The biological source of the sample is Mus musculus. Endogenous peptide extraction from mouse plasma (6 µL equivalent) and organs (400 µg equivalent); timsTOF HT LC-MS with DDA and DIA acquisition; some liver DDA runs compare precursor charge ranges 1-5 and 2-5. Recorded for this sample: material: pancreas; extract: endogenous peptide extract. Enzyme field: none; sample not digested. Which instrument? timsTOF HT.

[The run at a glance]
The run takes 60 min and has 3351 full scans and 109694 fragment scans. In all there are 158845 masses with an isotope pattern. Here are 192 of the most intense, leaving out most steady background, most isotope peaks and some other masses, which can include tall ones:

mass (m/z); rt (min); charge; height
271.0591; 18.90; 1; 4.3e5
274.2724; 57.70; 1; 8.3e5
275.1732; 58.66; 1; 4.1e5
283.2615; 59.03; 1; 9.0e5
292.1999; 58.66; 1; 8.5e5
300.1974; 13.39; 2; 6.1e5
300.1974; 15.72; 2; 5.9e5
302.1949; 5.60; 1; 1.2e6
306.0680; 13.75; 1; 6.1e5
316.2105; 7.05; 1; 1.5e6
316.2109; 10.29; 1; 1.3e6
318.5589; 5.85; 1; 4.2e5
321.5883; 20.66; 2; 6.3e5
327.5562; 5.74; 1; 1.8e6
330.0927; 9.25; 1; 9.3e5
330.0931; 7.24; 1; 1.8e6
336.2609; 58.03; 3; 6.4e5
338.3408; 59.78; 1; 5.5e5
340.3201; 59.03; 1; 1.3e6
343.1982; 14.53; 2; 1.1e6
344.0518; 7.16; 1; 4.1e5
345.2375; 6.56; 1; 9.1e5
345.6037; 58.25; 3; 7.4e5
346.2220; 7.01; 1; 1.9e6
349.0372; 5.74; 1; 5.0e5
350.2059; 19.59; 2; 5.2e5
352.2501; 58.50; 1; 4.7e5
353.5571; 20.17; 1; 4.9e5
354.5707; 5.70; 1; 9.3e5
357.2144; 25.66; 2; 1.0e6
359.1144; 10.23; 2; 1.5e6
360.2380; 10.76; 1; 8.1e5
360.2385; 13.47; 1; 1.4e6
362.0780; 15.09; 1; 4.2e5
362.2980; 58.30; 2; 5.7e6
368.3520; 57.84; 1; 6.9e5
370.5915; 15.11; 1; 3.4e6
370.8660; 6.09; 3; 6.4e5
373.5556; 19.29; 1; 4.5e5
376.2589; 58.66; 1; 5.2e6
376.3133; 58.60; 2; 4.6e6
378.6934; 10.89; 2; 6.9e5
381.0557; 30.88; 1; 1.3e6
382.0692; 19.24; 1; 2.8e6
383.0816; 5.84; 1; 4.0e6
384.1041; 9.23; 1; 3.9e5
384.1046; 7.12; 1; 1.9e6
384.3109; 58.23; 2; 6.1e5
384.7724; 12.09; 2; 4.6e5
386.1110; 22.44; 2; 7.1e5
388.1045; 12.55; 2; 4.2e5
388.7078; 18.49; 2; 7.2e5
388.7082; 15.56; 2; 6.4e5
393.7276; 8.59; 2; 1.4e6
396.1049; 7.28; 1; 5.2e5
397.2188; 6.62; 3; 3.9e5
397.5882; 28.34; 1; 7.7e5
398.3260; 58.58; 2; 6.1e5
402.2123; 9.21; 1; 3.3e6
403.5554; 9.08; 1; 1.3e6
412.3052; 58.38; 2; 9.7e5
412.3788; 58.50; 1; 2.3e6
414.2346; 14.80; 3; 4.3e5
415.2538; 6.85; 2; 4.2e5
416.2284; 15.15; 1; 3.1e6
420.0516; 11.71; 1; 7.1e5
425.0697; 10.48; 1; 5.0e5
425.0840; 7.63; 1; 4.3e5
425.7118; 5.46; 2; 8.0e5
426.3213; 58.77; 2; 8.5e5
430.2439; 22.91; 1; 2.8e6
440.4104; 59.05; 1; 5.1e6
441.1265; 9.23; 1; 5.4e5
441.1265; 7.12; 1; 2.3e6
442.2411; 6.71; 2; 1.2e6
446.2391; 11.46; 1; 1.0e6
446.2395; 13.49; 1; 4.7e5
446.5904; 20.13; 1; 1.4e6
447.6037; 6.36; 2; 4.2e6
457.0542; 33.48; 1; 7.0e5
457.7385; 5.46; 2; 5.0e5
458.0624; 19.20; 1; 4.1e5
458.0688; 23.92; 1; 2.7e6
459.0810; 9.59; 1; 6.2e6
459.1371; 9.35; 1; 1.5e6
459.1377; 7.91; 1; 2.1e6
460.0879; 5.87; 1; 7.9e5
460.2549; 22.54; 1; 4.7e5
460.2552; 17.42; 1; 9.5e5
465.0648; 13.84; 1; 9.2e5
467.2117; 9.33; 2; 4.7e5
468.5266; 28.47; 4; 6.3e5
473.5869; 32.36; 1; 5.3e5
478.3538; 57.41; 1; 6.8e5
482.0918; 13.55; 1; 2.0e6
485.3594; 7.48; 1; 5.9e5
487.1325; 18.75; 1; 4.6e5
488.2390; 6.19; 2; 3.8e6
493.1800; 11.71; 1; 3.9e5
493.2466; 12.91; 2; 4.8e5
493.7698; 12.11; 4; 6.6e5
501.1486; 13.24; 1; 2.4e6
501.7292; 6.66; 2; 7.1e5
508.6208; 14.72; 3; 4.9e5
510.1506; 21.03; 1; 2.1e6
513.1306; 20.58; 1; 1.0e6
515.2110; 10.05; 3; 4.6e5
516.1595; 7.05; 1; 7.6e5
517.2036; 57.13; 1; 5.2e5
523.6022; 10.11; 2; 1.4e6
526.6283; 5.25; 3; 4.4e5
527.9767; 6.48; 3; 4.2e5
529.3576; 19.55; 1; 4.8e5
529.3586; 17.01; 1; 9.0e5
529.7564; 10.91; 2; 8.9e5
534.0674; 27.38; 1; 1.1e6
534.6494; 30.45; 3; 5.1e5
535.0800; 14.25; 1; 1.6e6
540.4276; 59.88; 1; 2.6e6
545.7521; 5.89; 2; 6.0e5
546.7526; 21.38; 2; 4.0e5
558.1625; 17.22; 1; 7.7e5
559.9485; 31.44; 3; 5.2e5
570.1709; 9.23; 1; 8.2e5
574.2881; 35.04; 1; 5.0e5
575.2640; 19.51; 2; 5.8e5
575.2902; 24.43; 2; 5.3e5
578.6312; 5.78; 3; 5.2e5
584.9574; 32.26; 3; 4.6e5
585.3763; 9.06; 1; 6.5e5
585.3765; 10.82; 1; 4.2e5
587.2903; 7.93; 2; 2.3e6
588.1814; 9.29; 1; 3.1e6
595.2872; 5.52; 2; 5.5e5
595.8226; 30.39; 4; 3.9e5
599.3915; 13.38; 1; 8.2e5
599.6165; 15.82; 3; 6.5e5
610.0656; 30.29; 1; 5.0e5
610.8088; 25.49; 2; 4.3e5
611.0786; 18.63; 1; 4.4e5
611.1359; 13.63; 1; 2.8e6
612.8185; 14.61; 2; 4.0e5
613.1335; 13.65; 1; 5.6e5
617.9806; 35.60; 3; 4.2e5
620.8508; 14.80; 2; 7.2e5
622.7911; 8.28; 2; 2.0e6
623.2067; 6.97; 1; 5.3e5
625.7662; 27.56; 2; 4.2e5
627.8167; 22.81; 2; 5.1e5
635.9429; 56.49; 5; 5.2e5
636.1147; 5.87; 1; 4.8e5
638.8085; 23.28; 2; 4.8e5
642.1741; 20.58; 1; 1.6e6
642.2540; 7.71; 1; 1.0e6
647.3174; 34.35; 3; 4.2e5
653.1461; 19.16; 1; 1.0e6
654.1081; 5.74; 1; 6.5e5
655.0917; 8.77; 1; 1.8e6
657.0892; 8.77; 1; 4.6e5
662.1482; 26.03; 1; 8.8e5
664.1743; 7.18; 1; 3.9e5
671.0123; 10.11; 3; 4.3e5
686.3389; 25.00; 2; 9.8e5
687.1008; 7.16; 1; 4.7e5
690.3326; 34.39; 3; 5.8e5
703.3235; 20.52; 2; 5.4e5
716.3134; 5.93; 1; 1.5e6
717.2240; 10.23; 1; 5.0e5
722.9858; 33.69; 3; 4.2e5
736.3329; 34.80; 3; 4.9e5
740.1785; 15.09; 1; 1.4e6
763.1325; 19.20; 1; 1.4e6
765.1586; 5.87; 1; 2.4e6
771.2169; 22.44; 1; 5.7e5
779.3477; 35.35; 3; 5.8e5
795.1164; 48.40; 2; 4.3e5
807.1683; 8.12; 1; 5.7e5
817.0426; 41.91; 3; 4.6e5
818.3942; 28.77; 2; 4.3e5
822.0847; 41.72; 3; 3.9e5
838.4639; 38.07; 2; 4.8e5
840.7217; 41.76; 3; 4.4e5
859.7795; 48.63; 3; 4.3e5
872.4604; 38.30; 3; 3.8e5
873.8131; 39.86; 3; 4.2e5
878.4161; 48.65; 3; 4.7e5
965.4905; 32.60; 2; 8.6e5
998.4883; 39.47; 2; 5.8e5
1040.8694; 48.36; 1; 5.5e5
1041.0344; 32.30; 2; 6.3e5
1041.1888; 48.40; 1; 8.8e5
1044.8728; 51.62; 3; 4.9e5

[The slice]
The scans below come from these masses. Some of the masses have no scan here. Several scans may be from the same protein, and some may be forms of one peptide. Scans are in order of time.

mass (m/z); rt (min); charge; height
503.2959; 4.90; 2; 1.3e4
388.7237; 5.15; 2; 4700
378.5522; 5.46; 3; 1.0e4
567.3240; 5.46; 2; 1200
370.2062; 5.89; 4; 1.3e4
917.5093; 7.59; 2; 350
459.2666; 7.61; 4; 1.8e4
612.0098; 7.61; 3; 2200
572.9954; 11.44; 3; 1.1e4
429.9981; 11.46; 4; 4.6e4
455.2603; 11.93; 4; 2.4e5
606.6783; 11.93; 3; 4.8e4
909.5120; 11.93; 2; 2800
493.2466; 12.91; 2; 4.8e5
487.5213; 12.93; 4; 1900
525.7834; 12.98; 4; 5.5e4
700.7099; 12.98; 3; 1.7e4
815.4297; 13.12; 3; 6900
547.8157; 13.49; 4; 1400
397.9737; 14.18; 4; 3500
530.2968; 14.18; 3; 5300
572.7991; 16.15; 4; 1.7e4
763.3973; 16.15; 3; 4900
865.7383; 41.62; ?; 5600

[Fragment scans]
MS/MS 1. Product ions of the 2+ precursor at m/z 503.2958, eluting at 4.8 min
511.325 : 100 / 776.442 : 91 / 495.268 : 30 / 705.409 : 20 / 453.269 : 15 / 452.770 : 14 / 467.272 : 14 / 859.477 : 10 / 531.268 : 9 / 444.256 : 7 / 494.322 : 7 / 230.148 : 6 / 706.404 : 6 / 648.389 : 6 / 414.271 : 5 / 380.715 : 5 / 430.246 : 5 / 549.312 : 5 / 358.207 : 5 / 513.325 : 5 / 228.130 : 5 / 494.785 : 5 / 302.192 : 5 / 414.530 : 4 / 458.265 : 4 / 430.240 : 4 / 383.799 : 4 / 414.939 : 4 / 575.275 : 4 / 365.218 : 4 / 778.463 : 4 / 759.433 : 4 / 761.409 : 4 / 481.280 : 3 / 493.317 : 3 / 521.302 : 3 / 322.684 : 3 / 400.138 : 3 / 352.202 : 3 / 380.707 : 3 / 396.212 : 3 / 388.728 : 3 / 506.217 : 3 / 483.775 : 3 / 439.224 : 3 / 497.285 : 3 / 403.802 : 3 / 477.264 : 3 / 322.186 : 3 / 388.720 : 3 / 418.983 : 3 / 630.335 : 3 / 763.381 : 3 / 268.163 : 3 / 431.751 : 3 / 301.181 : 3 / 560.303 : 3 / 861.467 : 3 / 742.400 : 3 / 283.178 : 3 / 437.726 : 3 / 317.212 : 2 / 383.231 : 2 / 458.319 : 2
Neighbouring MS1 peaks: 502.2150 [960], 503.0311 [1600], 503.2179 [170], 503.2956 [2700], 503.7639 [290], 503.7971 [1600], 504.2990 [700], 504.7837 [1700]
Peptide call: TKAGHPPAVK
Conf.: 99%
Marked peaks:
230.148: b2
268.163: int PAV
283.178: b3-H2O
358.207: b4
365.218: int PPAV
380.707: b8²⁺
388.728: y8²⁺
414.271: y4
430.240: b9²⁺
444.256: y9-NH3²⁺
452.770: y9²⁺
453.269: y9²⁺ M+1
467.272: a5
477.264: b5-H2O
494.785: prec-NH3²⁺
495.268: b5
511.325: y5
648.389: y6
705.409: y7
742.400: b8-H2O
776.442: y8
859.477: b9

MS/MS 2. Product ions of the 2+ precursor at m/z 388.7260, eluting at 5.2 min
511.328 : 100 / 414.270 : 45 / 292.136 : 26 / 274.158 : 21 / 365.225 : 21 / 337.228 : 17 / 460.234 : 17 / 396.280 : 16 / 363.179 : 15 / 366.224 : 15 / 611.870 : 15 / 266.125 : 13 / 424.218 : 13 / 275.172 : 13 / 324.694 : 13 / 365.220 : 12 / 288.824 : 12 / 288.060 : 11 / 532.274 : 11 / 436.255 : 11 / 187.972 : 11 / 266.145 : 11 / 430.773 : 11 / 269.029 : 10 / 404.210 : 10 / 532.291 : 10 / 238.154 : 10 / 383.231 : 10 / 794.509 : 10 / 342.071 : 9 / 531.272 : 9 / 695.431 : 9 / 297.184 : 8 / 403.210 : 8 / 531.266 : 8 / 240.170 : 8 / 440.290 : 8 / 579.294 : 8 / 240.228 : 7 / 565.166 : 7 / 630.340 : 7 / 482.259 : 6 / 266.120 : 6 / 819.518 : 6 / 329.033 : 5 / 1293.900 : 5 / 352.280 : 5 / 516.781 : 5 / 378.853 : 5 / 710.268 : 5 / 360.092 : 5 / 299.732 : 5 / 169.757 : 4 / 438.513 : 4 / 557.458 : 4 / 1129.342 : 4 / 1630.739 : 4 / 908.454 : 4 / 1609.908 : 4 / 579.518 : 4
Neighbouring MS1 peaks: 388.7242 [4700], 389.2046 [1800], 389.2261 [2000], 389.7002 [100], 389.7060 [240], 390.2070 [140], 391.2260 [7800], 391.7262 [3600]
Relative to scan 1, this peptide measures about 229.14 Da lighter. Recurring here: scan 1's y4 and y5. Moved by the same mass: scan 1's b5 to 266.125 (b3 here), b9 to 630.340 (b7 here).
Peptide call: AGHPPAVK
Conf.: 98%
Marked peaks:
266.125: b3
324.694: y6²⁺
363.179: b4
365.220: int PPAV
403.210: int HPPA
414.270: y4
460.234: b5
511.328: y5
531.266: b6
630.340: b7

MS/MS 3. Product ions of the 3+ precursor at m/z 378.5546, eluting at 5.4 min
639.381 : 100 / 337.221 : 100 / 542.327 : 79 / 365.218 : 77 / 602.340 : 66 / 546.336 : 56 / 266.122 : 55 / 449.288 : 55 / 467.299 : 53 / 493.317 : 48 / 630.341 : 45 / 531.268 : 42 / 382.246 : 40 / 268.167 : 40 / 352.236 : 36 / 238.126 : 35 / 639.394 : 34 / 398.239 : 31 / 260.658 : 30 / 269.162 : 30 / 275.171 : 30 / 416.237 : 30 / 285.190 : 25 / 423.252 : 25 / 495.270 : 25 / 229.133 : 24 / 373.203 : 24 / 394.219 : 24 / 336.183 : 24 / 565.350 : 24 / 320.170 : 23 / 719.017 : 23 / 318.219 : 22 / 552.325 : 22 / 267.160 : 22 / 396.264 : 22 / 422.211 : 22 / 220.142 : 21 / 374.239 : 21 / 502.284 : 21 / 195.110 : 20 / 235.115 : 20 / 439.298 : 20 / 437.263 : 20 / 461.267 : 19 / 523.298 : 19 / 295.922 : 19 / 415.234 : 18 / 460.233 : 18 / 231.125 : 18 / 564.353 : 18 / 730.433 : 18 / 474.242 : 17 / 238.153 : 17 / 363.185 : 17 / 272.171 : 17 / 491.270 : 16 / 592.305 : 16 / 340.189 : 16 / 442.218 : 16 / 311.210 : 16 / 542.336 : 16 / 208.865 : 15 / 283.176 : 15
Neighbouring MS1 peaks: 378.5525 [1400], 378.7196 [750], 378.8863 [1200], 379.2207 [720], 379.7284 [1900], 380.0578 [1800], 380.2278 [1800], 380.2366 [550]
Compared with scan 1, the neutral mass is about 128.06 Da heavier. The peaks in common include scan 1's b5. Shifted by that mass: scan 1's y4 to 542.327 (y6 here), y5 to 639.381 (y7 here).
Peptide call: TKAGHPPAVKAG
Conf.: 90%
Marked peaks:
275.171: y3
283.176: b3-H2O
336.183: b7-H2O²⁺
374.239: y4
495.270: b5
542.327: y6
639.381: y7

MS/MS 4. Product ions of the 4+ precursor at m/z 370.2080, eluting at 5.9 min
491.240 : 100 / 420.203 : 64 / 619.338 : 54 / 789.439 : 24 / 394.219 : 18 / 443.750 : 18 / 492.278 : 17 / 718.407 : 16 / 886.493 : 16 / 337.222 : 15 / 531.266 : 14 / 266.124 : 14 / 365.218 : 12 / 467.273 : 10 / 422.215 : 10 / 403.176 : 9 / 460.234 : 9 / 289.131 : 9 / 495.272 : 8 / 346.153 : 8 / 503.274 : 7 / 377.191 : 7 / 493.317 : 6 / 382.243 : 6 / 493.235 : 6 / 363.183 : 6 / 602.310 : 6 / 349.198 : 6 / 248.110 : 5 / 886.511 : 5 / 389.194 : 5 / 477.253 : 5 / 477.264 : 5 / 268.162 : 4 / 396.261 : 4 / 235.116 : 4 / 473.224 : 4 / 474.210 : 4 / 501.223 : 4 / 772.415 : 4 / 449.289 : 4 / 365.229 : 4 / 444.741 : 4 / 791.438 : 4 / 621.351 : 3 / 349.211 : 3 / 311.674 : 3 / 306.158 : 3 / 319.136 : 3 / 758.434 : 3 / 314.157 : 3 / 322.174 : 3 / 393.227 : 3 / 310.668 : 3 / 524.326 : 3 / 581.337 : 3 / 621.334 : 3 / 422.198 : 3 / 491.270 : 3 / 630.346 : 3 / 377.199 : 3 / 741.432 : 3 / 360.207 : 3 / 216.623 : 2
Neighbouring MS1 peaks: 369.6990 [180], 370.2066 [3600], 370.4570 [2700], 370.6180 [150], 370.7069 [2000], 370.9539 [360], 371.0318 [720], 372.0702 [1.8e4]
Relative to scan 3, this peptide measures about 344.16 Da heavier. Shared peaks include scan 3's b5. Shifted by that mass: that scan's y3 to 619.338 (y6 here), y4 to 718.407 (y7 here), y6 to 886.493 (y9 here).
Peptide call: TKAGHPPAVKAGGMR
Conf.: 99%
Marked peaks:
266.124: int AGH
289.131: y2-NH3
306.158: y2
346.153: y3-NH3
363.183: y3
365.218: int PPAV
389.194: int GHPP
394.219: int KAGH
396.261: int PAVK
403.176: y4-NH3
420.203: y4
443.750: y9²⁺
467.273: a5
474.210: y5-NH3
477.253: b5-H2O
491.240: y5
492.278: y10²⁺
493.317: int PPAVK
495.272: b5
602.310: y6-NH3
619.338: y6
718.407: y7
772.415: y8-NH3
789.439: y8
886.493: y9

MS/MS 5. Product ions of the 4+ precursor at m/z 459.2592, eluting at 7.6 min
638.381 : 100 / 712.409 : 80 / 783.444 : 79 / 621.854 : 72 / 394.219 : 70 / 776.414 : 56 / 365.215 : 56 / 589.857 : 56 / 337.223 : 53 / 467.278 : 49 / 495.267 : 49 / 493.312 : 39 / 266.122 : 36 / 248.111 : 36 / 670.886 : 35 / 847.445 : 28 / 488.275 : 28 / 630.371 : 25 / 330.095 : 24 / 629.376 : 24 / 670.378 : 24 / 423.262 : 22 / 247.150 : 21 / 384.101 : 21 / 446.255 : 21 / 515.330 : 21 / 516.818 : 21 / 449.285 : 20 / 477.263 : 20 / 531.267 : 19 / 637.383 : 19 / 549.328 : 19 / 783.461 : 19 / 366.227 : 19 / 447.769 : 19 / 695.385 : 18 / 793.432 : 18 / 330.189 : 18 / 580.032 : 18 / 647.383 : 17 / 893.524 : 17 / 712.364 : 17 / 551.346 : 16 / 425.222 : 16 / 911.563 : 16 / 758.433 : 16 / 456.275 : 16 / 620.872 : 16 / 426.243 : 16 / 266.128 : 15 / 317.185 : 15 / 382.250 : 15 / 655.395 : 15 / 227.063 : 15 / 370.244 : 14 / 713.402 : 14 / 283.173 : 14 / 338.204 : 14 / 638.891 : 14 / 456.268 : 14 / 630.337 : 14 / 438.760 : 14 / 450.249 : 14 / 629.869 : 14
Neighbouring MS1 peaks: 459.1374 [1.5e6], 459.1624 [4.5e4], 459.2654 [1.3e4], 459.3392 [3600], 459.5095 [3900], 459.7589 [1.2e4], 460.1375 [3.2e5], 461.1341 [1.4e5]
Compared with scan 4, the neutral mass is about 356.20 Da heavier. Shared peaks include scan 4's b5. Moved by the same mass, divided by the ion's charge: scan 4's y4 to 776.414 (y7 here), y5 to 847.445 (y8 here), y9²⁺ to 621.854 (y12²⁺ here), y10²⁺ to 670.378 (y13²⁺ here).
Peptide call: TKAGHPPAVKAGGM[Oxidation]RIVQ
Conf.: 90%
Marked peaks:
283.173: b3-H2O
456.275: y9-CH4SO²⁺
488.275: y9²⁺
495.267: b5
515.330: y4
589.857: y12-CH4SO²⁺
621.854: y12²⁺
638.381: y13-CH4SO²⁺
670.378: y13²⁺
670.886: y13²⁺ M+1
712.409: y7-CH4SO
776.414: y7
783.444: y8-CH4SO
847.445: y8

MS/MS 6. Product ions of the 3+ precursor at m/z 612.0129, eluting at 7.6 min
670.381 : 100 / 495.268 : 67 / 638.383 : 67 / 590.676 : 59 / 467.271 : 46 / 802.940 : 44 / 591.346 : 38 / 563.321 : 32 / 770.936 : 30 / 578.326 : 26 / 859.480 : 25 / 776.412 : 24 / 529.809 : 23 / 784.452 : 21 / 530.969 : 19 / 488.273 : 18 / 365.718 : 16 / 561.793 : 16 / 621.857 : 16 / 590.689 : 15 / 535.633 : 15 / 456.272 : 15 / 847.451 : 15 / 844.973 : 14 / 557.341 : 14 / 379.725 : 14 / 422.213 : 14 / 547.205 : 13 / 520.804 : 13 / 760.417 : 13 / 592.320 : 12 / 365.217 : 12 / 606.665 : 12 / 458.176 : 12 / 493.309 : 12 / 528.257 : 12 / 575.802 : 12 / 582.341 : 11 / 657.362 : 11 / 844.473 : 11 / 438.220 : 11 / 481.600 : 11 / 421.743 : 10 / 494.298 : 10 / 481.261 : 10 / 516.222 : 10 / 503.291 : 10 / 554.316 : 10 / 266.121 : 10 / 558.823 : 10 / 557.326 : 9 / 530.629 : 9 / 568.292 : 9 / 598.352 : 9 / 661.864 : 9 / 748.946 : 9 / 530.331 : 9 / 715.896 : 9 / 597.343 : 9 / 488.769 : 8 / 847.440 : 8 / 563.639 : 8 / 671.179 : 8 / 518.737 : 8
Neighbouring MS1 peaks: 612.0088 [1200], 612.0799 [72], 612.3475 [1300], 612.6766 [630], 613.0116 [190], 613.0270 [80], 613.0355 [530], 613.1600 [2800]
The same neutral mass as scan 5, in a different charge state and at about the same time. Shared peaks include scan 5's b5, y7, y8, y9²⁺, y12²⁺ and y13²⁺.
Peptide call: TKAGHPPAVKAGGM[Oxidation]RIVQ
Conf.: 90%
Marked peaks:
365.217: int PPAV
456.272: y9-CH4SO²⁺
467.271: a5
488.273: y9²⁺
494.298: b10²⁺
495.268: b5
520.804: b11-H2O²⁺
529.809: b11²⁺
535.633: y16³⁺
578.326: b13-NH3²⁺
590.676: prec-CH4SO³⁺
592.320: b6
621.857: y12²⁺
638.383: y13-CH4SO²⁺
661.864: y13-NH3²⁺
670.381: y13²⁺
760.417: b8
770.936: y16-CH4SO²⁺
776.412: y7
802.940: y16²⁺
844.473: b17²⁺
844.973: b17²⁺ M+1
847.451: y8
859.480: b9

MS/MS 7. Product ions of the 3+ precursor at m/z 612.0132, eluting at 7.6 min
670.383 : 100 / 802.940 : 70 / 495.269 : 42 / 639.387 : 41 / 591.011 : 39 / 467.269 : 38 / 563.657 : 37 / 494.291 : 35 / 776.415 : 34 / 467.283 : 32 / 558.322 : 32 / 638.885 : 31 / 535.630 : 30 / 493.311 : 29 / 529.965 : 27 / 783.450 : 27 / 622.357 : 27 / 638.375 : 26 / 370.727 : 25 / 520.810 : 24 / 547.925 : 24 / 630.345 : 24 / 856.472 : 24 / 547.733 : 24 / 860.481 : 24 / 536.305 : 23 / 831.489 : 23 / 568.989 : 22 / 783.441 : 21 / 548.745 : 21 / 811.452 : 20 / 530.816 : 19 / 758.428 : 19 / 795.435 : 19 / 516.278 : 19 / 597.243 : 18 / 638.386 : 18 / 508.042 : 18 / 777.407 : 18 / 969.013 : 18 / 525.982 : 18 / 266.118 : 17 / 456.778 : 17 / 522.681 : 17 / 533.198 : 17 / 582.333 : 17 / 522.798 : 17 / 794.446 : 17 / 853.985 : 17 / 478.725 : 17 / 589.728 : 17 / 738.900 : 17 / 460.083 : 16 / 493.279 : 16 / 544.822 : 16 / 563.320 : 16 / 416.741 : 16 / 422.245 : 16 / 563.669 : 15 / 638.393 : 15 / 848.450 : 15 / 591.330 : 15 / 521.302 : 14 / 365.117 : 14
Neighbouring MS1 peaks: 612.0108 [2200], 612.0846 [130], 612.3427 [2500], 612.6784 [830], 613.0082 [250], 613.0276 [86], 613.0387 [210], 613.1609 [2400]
Same precursor as scan 6 and at about the same time. Shared peaks include scan 6's b5, b10²⁺, y7, y13²⁺, y16²⁺ and y16³⁺.
Peptide call: TKAGHPPAVKAGGM[Oxidation]RIVQ
Conf.: 90%
Marked peaks:
493.311: int PPAVK
494.291: b10²⁺
495.269: b5
520.810: b11-H2O²⁺
521.302: b11-NH3²⁺
535.630: y16³⁺
558.322: b12²⁺
638.386: y13-CH4SO²⁺
670.383: y13²⁺
738.900: y14²⁺
776.415: y7
783.450: y8-CH4SO
802.940: y16²⁺

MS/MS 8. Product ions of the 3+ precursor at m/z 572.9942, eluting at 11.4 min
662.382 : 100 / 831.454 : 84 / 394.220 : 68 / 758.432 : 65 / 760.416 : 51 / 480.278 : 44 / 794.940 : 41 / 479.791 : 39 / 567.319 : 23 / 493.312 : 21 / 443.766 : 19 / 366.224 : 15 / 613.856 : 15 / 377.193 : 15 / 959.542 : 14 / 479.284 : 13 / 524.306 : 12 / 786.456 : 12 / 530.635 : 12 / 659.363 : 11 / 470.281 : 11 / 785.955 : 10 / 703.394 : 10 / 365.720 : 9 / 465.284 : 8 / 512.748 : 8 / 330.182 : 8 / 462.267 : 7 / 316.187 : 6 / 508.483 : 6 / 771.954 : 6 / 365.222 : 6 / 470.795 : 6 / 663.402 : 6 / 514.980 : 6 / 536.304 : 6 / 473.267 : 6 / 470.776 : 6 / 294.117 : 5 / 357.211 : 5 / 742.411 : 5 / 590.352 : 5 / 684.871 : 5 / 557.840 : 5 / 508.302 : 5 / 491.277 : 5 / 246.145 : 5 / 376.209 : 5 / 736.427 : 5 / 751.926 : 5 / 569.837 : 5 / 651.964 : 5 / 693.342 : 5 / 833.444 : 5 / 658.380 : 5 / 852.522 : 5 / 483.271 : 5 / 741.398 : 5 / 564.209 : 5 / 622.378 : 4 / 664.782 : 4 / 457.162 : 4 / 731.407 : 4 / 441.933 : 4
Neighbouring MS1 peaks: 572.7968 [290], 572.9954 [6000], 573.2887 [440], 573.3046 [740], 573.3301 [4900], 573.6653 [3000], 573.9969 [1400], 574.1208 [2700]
Peptide call: KAGHPPAVKAGGMRIVQ
Conf.: 99%
Marked peaks:
246.145: y2
330.182: b7²⁺
365.222: int PPAV
366.224: a4
376.209: b4-H2O
377.193: b4-NH3
394.220: b4
443.766: b9²⁺
470.281: b10-H2O²⁺
470.776: b10-NH3²⁺
473.267: b5-H2O
479.284: b10²⁺
480.278: y9²⁺
491.277: b5
493.312: int PPAVK
536.304: b12²⁺
567.319: prec-NH3³⁺
613.856: y12²⁺
659.363: b7
662.382: y13²⁺
703.394: y6
736.427: b15²⁺
741.398: b8-NH3
758.432: b8
760.416: y7
785.955: b16²⁺
786.456: b16²⁺ M+1
794.940: y16²⁺
831.454: y8
959.542: y9

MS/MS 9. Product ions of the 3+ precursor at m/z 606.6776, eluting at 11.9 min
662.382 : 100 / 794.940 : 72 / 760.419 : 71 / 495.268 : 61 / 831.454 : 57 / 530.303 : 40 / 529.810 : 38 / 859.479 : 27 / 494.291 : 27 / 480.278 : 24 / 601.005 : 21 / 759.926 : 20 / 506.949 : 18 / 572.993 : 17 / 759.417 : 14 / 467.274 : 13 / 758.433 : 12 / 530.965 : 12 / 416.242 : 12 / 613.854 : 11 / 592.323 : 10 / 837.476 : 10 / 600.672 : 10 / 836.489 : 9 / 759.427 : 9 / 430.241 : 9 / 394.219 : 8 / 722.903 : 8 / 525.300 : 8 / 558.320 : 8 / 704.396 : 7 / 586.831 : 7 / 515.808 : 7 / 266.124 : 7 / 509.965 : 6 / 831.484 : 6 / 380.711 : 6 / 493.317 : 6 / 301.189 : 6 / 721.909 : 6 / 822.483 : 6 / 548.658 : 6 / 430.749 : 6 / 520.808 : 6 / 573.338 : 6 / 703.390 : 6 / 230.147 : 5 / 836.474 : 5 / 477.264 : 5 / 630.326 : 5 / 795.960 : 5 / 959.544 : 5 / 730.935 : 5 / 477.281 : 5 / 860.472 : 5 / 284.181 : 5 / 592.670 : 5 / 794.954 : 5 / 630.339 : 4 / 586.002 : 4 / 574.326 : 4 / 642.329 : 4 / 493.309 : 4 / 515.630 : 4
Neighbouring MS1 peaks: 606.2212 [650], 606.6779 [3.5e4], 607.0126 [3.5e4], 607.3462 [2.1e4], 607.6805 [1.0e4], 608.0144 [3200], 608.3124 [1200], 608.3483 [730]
Against scan 5, this peptide measures about 16.00 Da lighter. The peaks in common include that scan's b5. Moved by the same mass, divided by the ion's charge: scan 5's y8 to 831.454, y9²⁺ to 480.278, y12²⁺ to 613.854, y13²⁺ to 662.382.
Peptide call: TKAGHPPAVKAGGMRIVQ
Conf.: 99%
Marked peaks:
230.147: b2
266.124: int AGH
301.189: b3
380.711: b8²⁺
394.219: int KAGH
430.241: b9²⁺
467.274: a5
477.264: b5-H2O
480.278: y9²⁺
493.317: int PPAVK
494.291: b10²⁺
495.268: b5
520.808: b11-H2O²⁺
529.810: b11²⁺
558.320: b12²⁺
572.993: y17³⁺
586.831: b13²⁺
592.323: b6
600.672: prec-H2O³⁺
601.005: prec-NH3³⁺
613.854: y12²⁺
662.382: y13²⁺
703.390: y6
759.417: y15²⁺
759.926: y15²⁺ M+1
760.419: b8
794.940: y16²⁺
831.454: y8
831.484: a9
836.474: b17²⁺
859.479: b9
959.544: y9

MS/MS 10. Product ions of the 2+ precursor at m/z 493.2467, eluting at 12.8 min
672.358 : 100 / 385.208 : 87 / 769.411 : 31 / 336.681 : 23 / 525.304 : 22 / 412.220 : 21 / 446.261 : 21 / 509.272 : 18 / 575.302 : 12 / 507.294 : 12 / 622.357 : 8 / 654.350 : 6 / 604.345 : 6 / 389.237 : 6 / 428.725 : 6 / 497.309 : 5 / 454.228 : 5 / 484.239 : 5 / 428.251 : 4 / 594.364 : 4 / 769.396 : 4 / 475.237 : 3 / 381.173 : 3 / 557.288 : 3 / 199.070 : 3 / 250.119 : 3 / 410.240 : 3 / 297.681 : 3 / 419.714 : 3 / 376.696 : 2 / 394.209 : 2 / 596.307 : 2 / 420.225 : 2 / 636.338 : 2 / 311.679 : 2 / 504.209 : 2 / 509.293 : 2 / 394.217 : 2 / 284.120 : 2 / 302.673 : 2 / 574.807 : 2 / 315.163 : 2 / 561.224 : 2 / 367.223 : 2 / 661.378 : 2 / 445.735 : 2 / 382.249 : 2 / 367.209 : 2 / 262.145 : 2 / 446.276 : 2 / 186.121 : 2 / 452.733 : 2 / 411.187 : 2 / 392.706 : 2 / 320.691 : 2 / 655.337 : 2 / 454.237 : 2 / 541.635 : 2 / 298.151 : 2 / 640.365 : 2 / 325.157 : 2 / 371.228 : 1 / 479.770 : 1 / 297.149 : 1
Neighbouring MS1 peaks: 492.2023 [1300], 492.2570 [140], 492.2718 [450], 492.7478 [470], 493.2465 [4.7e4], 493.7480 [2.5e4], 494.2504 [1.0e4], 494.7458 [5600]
Peptide call: [Acetyl]-SSPPEGKLE
Conf.: 99%
Marked peaks:
199.070: b2-H2O
336.681: y6²⁺
371.228: y3-H2O
376.696: y7-NH3²⁺
385.208: y7²⁺
389.237: y3
411.187: b4
412.220: int PEGK
419.714: b8²⁺
428.251: y4-H2O
428.725: y8²⁺
446.261: y4
484.239: prec-H2O²⁺
509.272: int PPEGK
525.304: int PEGKL
557.288: y5-H2O
575.302: y5
622.357: int PPEGKL
654.350: y6-H2O
655.337: y6-NH3
672.358: y6
769.411: y7

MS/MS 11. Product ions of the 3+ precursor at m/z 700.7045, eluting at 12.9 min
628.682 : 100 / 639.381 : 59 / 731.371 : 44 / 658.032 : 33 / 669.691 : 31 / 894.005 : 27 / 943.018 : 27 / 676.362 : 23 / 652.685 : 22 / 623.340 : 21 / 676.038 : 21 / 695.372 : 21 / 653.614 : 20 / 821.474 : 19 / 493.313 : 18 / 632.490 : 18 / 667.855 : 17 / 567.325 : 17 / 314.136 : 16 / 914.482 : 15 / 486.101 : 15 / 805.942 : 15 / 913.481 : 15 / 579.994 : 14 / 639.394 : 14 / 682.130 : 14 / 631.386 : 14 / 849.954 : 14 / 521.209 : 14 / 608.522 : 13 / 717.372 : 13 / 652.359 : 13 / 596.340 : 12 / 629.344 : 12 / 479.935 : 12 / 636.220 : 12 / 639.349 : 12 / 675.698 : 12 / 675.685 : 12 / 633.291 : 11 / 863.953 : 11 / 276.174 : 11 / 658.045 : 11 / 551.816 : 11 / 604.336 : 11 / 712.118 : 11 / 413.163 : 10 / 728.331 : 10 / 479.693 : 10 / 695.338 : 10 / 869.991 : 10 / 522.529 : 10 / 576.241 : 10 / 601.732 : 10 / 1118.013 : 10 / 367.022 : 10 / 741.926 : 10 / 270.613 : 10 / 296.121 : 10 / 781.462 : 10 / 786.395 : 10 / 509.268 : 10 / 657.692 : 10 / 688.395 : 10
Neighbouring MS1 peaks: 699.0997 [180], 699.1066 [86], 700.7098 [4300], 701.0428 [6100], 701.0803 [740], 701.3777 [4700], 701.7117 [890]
Peptide call: [Acetyl]-SSPPEGKLETKAGHPPAVKAG
Conf.: 90%
Marked peaks:
296.121: b3-H2O
314.136: b3
493.313: int PPAVK
567.325: y12²⁺
623.340: y13-NH3²⁺
628.682: y19³⁺
639.381: y7
657.692: y20³⁺
688.395: y14²⁺
731.371: b14²⁺
863.953: b17²⁺
894.005: y18²⁺
913.481: b18²⁺

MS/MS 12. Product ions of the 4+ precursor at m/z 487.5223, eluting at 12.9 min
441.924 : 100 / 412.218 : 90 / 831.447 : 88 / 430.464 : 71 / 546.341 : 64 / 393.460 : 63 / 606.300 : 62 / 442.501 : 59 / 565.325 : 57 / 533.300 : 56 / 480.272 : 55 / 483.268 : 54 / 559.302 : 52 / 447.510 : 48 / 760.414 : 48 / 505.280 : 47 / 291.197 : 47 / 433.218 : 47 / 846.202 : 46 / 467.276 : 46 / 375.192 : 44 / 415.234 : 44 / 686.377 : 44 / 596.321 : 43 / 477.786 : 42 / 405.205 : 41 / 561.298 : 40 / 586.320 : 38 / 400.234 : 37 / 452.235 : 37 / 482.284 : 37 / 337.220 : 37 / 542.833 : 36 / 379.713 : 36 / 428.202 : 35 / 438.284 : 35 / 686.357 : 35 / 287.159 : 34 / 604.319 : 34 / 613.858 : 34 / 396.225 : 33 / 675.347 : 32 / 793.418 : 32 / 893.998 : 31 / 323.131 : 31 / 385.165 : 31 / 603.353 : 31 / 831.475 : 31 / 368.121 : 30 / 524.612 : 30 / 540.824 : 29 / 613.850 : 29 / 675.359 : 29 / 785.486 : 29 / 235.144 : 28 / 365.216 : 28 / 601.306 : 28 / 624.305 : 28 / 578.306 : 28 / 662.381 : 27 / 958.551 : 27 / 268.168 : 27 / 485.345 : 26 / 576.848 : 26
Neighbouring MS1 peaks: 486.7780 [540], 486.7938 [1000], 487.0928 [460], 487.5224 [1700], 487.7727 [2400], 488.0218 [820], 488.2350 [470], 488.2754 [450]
Relative to scan 9, this peptide measures about 129.05 Da heavier. The peaks in common include scan 9's y8, y9²⁺, y12²⁺ and y13²⁺. Moved by the same mass: that scan's b5 to 624.305 (b6 here).
Peptide call: ETKAGHPPAVKAGGMRIVQ
Conf.: 90%
Marked peaks:
365.216: int PPAV
412.218: b4-H2O
441.924: y13³⁺
480.272: y9²⁺
483.268: prec-NH3⁴⁺
565.325: y11²⁺
606.300: b6-H2O
613.858: y12²⁺
624.305: b6
662.381: y13²⁺
686.357: y6-NH3
760.414: y7
831.447: y8

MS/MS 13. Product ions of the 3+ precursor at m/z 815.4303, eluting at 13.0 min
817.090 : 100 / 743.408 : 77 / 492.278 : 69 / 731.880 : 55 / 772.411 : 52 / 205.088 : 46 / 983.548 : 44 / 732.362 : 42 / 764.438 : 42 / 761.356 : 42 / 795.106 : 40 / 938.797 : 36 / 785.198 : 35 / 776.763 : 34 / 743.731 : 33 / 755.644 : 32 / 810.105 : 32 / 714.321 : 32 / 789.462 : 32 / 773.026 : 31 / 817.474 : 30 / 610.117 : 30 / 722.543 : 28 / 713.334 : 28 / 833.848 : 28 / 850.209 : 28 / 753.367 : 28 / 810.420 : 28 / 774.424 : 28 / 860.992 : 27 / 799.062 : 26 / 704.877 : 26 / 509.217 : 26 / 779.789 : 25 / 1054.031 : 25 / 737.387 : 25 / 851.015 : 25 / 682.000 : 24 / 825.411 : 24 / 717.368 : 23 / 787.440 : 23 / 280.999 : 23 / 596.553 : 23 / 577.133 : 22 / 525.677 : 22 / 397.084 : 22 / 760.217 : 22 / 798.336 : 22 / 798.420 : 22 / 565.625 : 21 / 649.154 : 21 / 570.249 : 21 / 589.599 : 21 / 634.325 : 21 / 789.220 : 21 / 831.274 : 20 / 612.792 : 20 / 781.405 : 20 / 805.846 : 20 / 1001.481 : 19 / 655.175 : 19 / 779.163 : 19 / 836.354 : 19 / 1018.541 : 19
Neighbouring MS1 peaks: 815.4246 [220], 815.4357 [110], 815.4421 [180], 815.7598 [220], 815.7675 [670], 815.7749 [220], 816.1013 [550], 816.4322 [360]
Peptide call: [Acetyl]-SSPPEGKLETKAGHPPAVKAGGMR
Conf.: 60%
Marked peaks:
492.278: y10²⁺
634.325: b12²⁺
743.408: y22³⁺
772.411: y8-NH3
983.548: y10

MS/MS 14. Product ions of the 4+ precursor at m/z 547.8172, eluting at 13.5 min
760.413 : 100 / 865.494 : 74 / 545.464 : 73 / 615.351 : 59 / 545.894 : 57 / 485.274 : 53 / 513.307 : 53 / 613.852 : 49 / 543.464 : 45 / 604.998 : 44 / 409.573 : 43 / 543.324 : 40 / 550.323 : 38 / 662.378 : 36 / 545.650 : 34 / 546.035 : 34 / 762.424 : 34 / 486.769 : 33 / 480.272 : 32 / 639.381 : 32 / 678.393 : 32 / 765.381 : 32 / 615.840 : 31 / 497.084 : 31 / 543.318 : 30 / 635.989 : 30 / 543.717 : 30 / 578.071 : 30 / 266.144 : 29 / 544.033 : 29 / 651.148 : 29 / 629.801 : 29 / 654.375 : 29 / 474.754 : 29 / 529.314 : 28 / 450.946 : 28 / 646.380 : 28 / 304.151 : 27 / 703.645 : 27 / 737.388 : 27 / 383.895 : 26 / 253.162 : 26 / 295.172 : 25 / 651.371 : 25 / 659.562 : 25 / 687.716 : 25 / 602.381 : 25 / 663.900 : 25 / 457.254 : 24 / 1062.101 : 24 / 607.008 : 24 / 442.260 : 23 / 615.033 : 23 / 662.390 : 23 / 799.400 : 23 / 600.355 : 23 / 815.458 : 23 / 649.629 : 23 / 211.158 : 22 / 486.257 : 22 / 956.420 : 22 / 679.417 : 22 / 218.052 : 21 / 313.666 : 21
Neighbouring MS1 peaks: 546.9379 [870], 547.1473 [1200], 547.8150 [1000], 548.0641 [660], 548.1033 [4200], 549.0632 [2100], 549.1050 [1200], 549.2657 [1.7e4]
Relative to scan 12, the neutral mass is about 241.18 Da heavier. The peaks in common include that scan's y7, y9²⁺, y12²⁺ and y13²⁺. Moved by the same mass: scan 12's b6 to 865.494 (b8 here).
Peptide call: KLETKAGHPPAVKAGGMRIVQ
Conf.: 90%
Marked peaks:
409.573: y12³⁺
480.272: y9²⁺
543.318: prec-H2O⁴⁺
613.852: y12²⁺
615.351: b12²⁺
646.380: y5
654.375: b6-NH3
662.378: y13²⁺
760.413: y7
865.494: b8

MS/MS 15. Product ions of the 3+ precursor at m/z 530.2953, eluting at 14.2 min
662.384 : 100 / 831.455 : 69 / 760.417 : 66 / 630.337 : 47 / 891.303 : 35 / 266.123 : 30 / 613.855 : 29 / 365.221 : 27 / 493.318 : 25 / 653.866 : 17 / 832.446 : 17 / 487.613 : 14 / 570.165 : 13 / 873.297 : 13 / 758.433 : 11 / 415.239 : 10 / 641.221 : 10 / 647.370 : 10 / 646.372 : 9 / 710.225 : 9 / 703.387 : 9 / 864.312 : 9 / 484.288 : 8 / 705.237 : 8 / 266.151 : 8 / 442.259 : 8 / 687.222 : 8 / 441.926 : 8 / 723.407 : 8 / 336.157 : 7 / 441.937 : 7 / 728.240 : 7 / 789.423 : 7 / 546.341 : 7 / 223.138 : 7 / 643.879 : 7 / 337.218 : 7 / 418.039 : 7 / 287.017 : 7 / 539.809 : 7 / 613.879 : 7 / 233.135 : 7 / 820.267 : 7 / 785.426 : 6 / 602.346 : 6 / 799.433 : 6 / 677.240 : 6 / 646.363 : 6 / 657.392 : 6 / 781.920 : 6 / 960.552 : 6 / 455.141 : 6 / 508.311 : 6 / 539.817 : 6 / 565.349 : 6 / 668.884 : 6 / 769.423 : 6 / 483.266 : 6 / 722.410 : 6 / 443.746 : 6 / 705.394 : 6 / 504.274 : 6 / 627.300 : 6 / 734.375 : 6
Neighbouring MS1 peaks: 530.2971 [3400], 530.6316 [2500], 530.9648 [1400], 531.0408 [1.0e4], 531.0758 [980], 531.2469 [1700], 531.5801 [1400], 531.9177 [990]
Against scan 8, this peptide measures about 128.10 Da lighter. Shared peaks include scan 8's y6, y7, y8, y12²⁺ and y13²⁺. Moved by the same mass, divided by the ion's charge: that scan's b4 to 266.123 (b3 here), b8 to 630.337 (b7 here), b10²⁺ to 415.239 (b9²⁺ here).
Peptide call: AGHPPAVKAGGMRIVQ
Conf.: 90%
Marked peaks:
266.123: b3
266.151: int PPA
365.221: int PPAV
415.239: b9²⁺
441.926: y13³⁺
442.259: y13³⁺ M+1
443.746: b10²⁺
487.613: y14³⁺
493.318: int PPAVK
602.346: a7
613.855: y12²⁺
630.337: b7
646.372: y5
653.866: y13-NH3²⁺
662.384: y13²⁺
703.387: y6
758.433: b8
760.417: y7
831.455: y8

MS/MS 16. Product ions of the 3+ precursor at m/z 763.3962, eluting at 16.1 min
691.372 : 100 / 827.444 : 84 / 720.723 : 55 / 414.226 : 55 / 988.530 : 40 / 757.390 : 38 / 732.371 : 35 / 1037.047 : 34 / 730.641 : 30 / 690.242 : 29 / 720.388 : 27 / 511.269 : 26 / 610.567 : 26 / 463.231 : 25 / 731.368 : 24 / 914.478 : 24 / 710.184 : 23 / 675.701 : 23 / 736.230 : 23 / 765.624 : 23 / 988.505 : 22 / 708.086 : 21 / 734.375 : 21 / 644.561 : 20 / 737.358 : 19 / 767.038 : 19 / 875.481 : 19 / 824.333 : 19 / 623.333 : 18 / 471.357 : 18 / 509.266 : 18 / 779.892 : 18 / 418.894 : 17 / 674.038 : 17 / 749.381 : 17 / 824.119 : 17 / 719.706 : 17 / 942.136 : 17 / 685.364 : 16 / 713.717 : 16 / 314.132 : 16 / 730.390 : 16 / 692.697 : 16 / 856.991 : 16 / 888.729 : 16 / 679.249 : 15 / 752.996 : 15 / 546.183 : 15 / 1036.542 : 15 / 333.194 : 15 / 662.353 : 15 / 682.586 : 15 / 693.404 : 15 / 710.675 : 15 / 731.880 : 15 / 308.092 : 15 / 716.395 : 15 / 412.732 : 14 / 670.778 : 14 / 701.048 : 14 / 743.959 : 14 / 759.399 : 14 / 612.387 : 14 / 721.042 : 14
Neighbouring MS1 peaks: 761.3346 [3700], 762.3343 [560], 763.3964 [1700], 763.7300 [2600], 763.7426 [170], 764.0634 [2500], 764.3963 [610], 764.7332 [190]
Compared with scan 11, the neutral mass is about 188.08 Da heavier. Shared peaks include that scan's b3 and b14²⁺. Shifted by that mass, divided by the ion's charge: that scan's y7 to 827.444 (y9 here), y19³⁺ to 691.372 (y21³⁺ here).
Peptide call: [Acetyl]-SSPPEGKLETKAGHPPAVKAGGM
Conf.: 90%
Marked peaks:
314.132: b3
414.226: y9²⁺
463.231: y5
511.269: y11²⁺
691.372: y21³⁺
730.390: y8
731.368: b14²⁺
757.390: prec-H2O³⁺
779.892: b15²⁺
827.444: y9
1036.542: y21²⁺
1037.047: y21²⁺ M+1

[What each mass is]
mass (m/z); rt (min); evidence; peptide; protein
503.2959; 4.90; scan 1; TKAGHPPAVK; Dap
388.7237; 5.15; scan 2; AGHPPAVK; Dap
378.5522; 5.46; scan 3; TKAGHPPAVKAG; Dap
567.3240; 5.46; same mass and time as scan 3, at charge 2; TKAGHPPAVKAG; Dap
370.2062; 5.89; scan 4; TKAGHPPAVKAGGMR; Dap
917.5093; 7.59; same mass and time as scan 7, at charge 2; TKAGHPPAVKAGGM[Oxidation]RIVQ; Dap
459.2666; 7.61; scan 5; TKAGHPPAVKAGGM[Oxidation]RIVQ; Dap
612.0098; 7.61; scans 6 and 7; TKAGHPPAVKAGGM[Oxidation]RIVQ; Dap
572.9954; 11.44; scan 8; KAGHPPAVKAGGMRIVQ; Dap
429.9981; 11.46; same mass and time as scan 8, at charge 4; KAGHPPAVKAGGMRIVQ; Dap
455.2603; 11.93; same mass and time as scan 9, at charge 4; TKAGHPPAVKAGGMRIVQ; Dap
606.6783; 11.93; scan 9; TKAGHPPAVKAGGMRIVQ; Dap
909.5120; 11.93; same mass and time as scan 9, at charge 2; TKAGHPPAVKAGGMRIVQ; Dap
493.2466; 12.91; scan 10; [Acetyl]-SSPPEGKLE; Dap
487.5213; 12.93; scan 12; ETKAGHPPAVKAGGMRIVQ; Dap
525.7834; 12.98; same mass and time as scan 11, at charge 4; [Acetyl]-SSPPEGKLETKAGHPPAVKAG; Dap
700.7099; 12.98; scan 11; [Acetyl]-SSPPEGKLETKAGHPPAVKAG; Dap
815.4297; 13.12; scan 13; [Acetyl]-SSPPEGKLETKAGHPPAVKAGGMR (uncertain); Dap, if the peptide is right
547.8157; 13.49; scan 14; KLETKAGHPPAVKAGGMRIVQ; Dap
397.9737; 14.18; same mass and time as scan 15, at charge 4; AGHPPAVKAGGMRIVQ; Dap
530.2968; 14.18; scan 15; AGHPPAVKAGGMRIVQ; Dap
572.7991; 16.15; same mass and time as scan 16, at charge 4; [Acetyl]-SSPPEGKLETKAGHPPAVKAGGM; Dap
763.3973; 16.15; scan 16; [Acetyl]-SSPPEGKLETKAGHPPAVKAGGM; Dap
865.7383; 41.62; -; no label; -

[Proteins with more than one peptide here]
- Scans 1, 2, 3, 4, 5, 6, 7, 8, 9, 10, 11, 12, 14, 15 and 16: 12 peptides of Death-associated protein 1 (Dap, Q91XC8). These scans cover residues 2-28 of its 102 residues. Scan 13 may belong here too.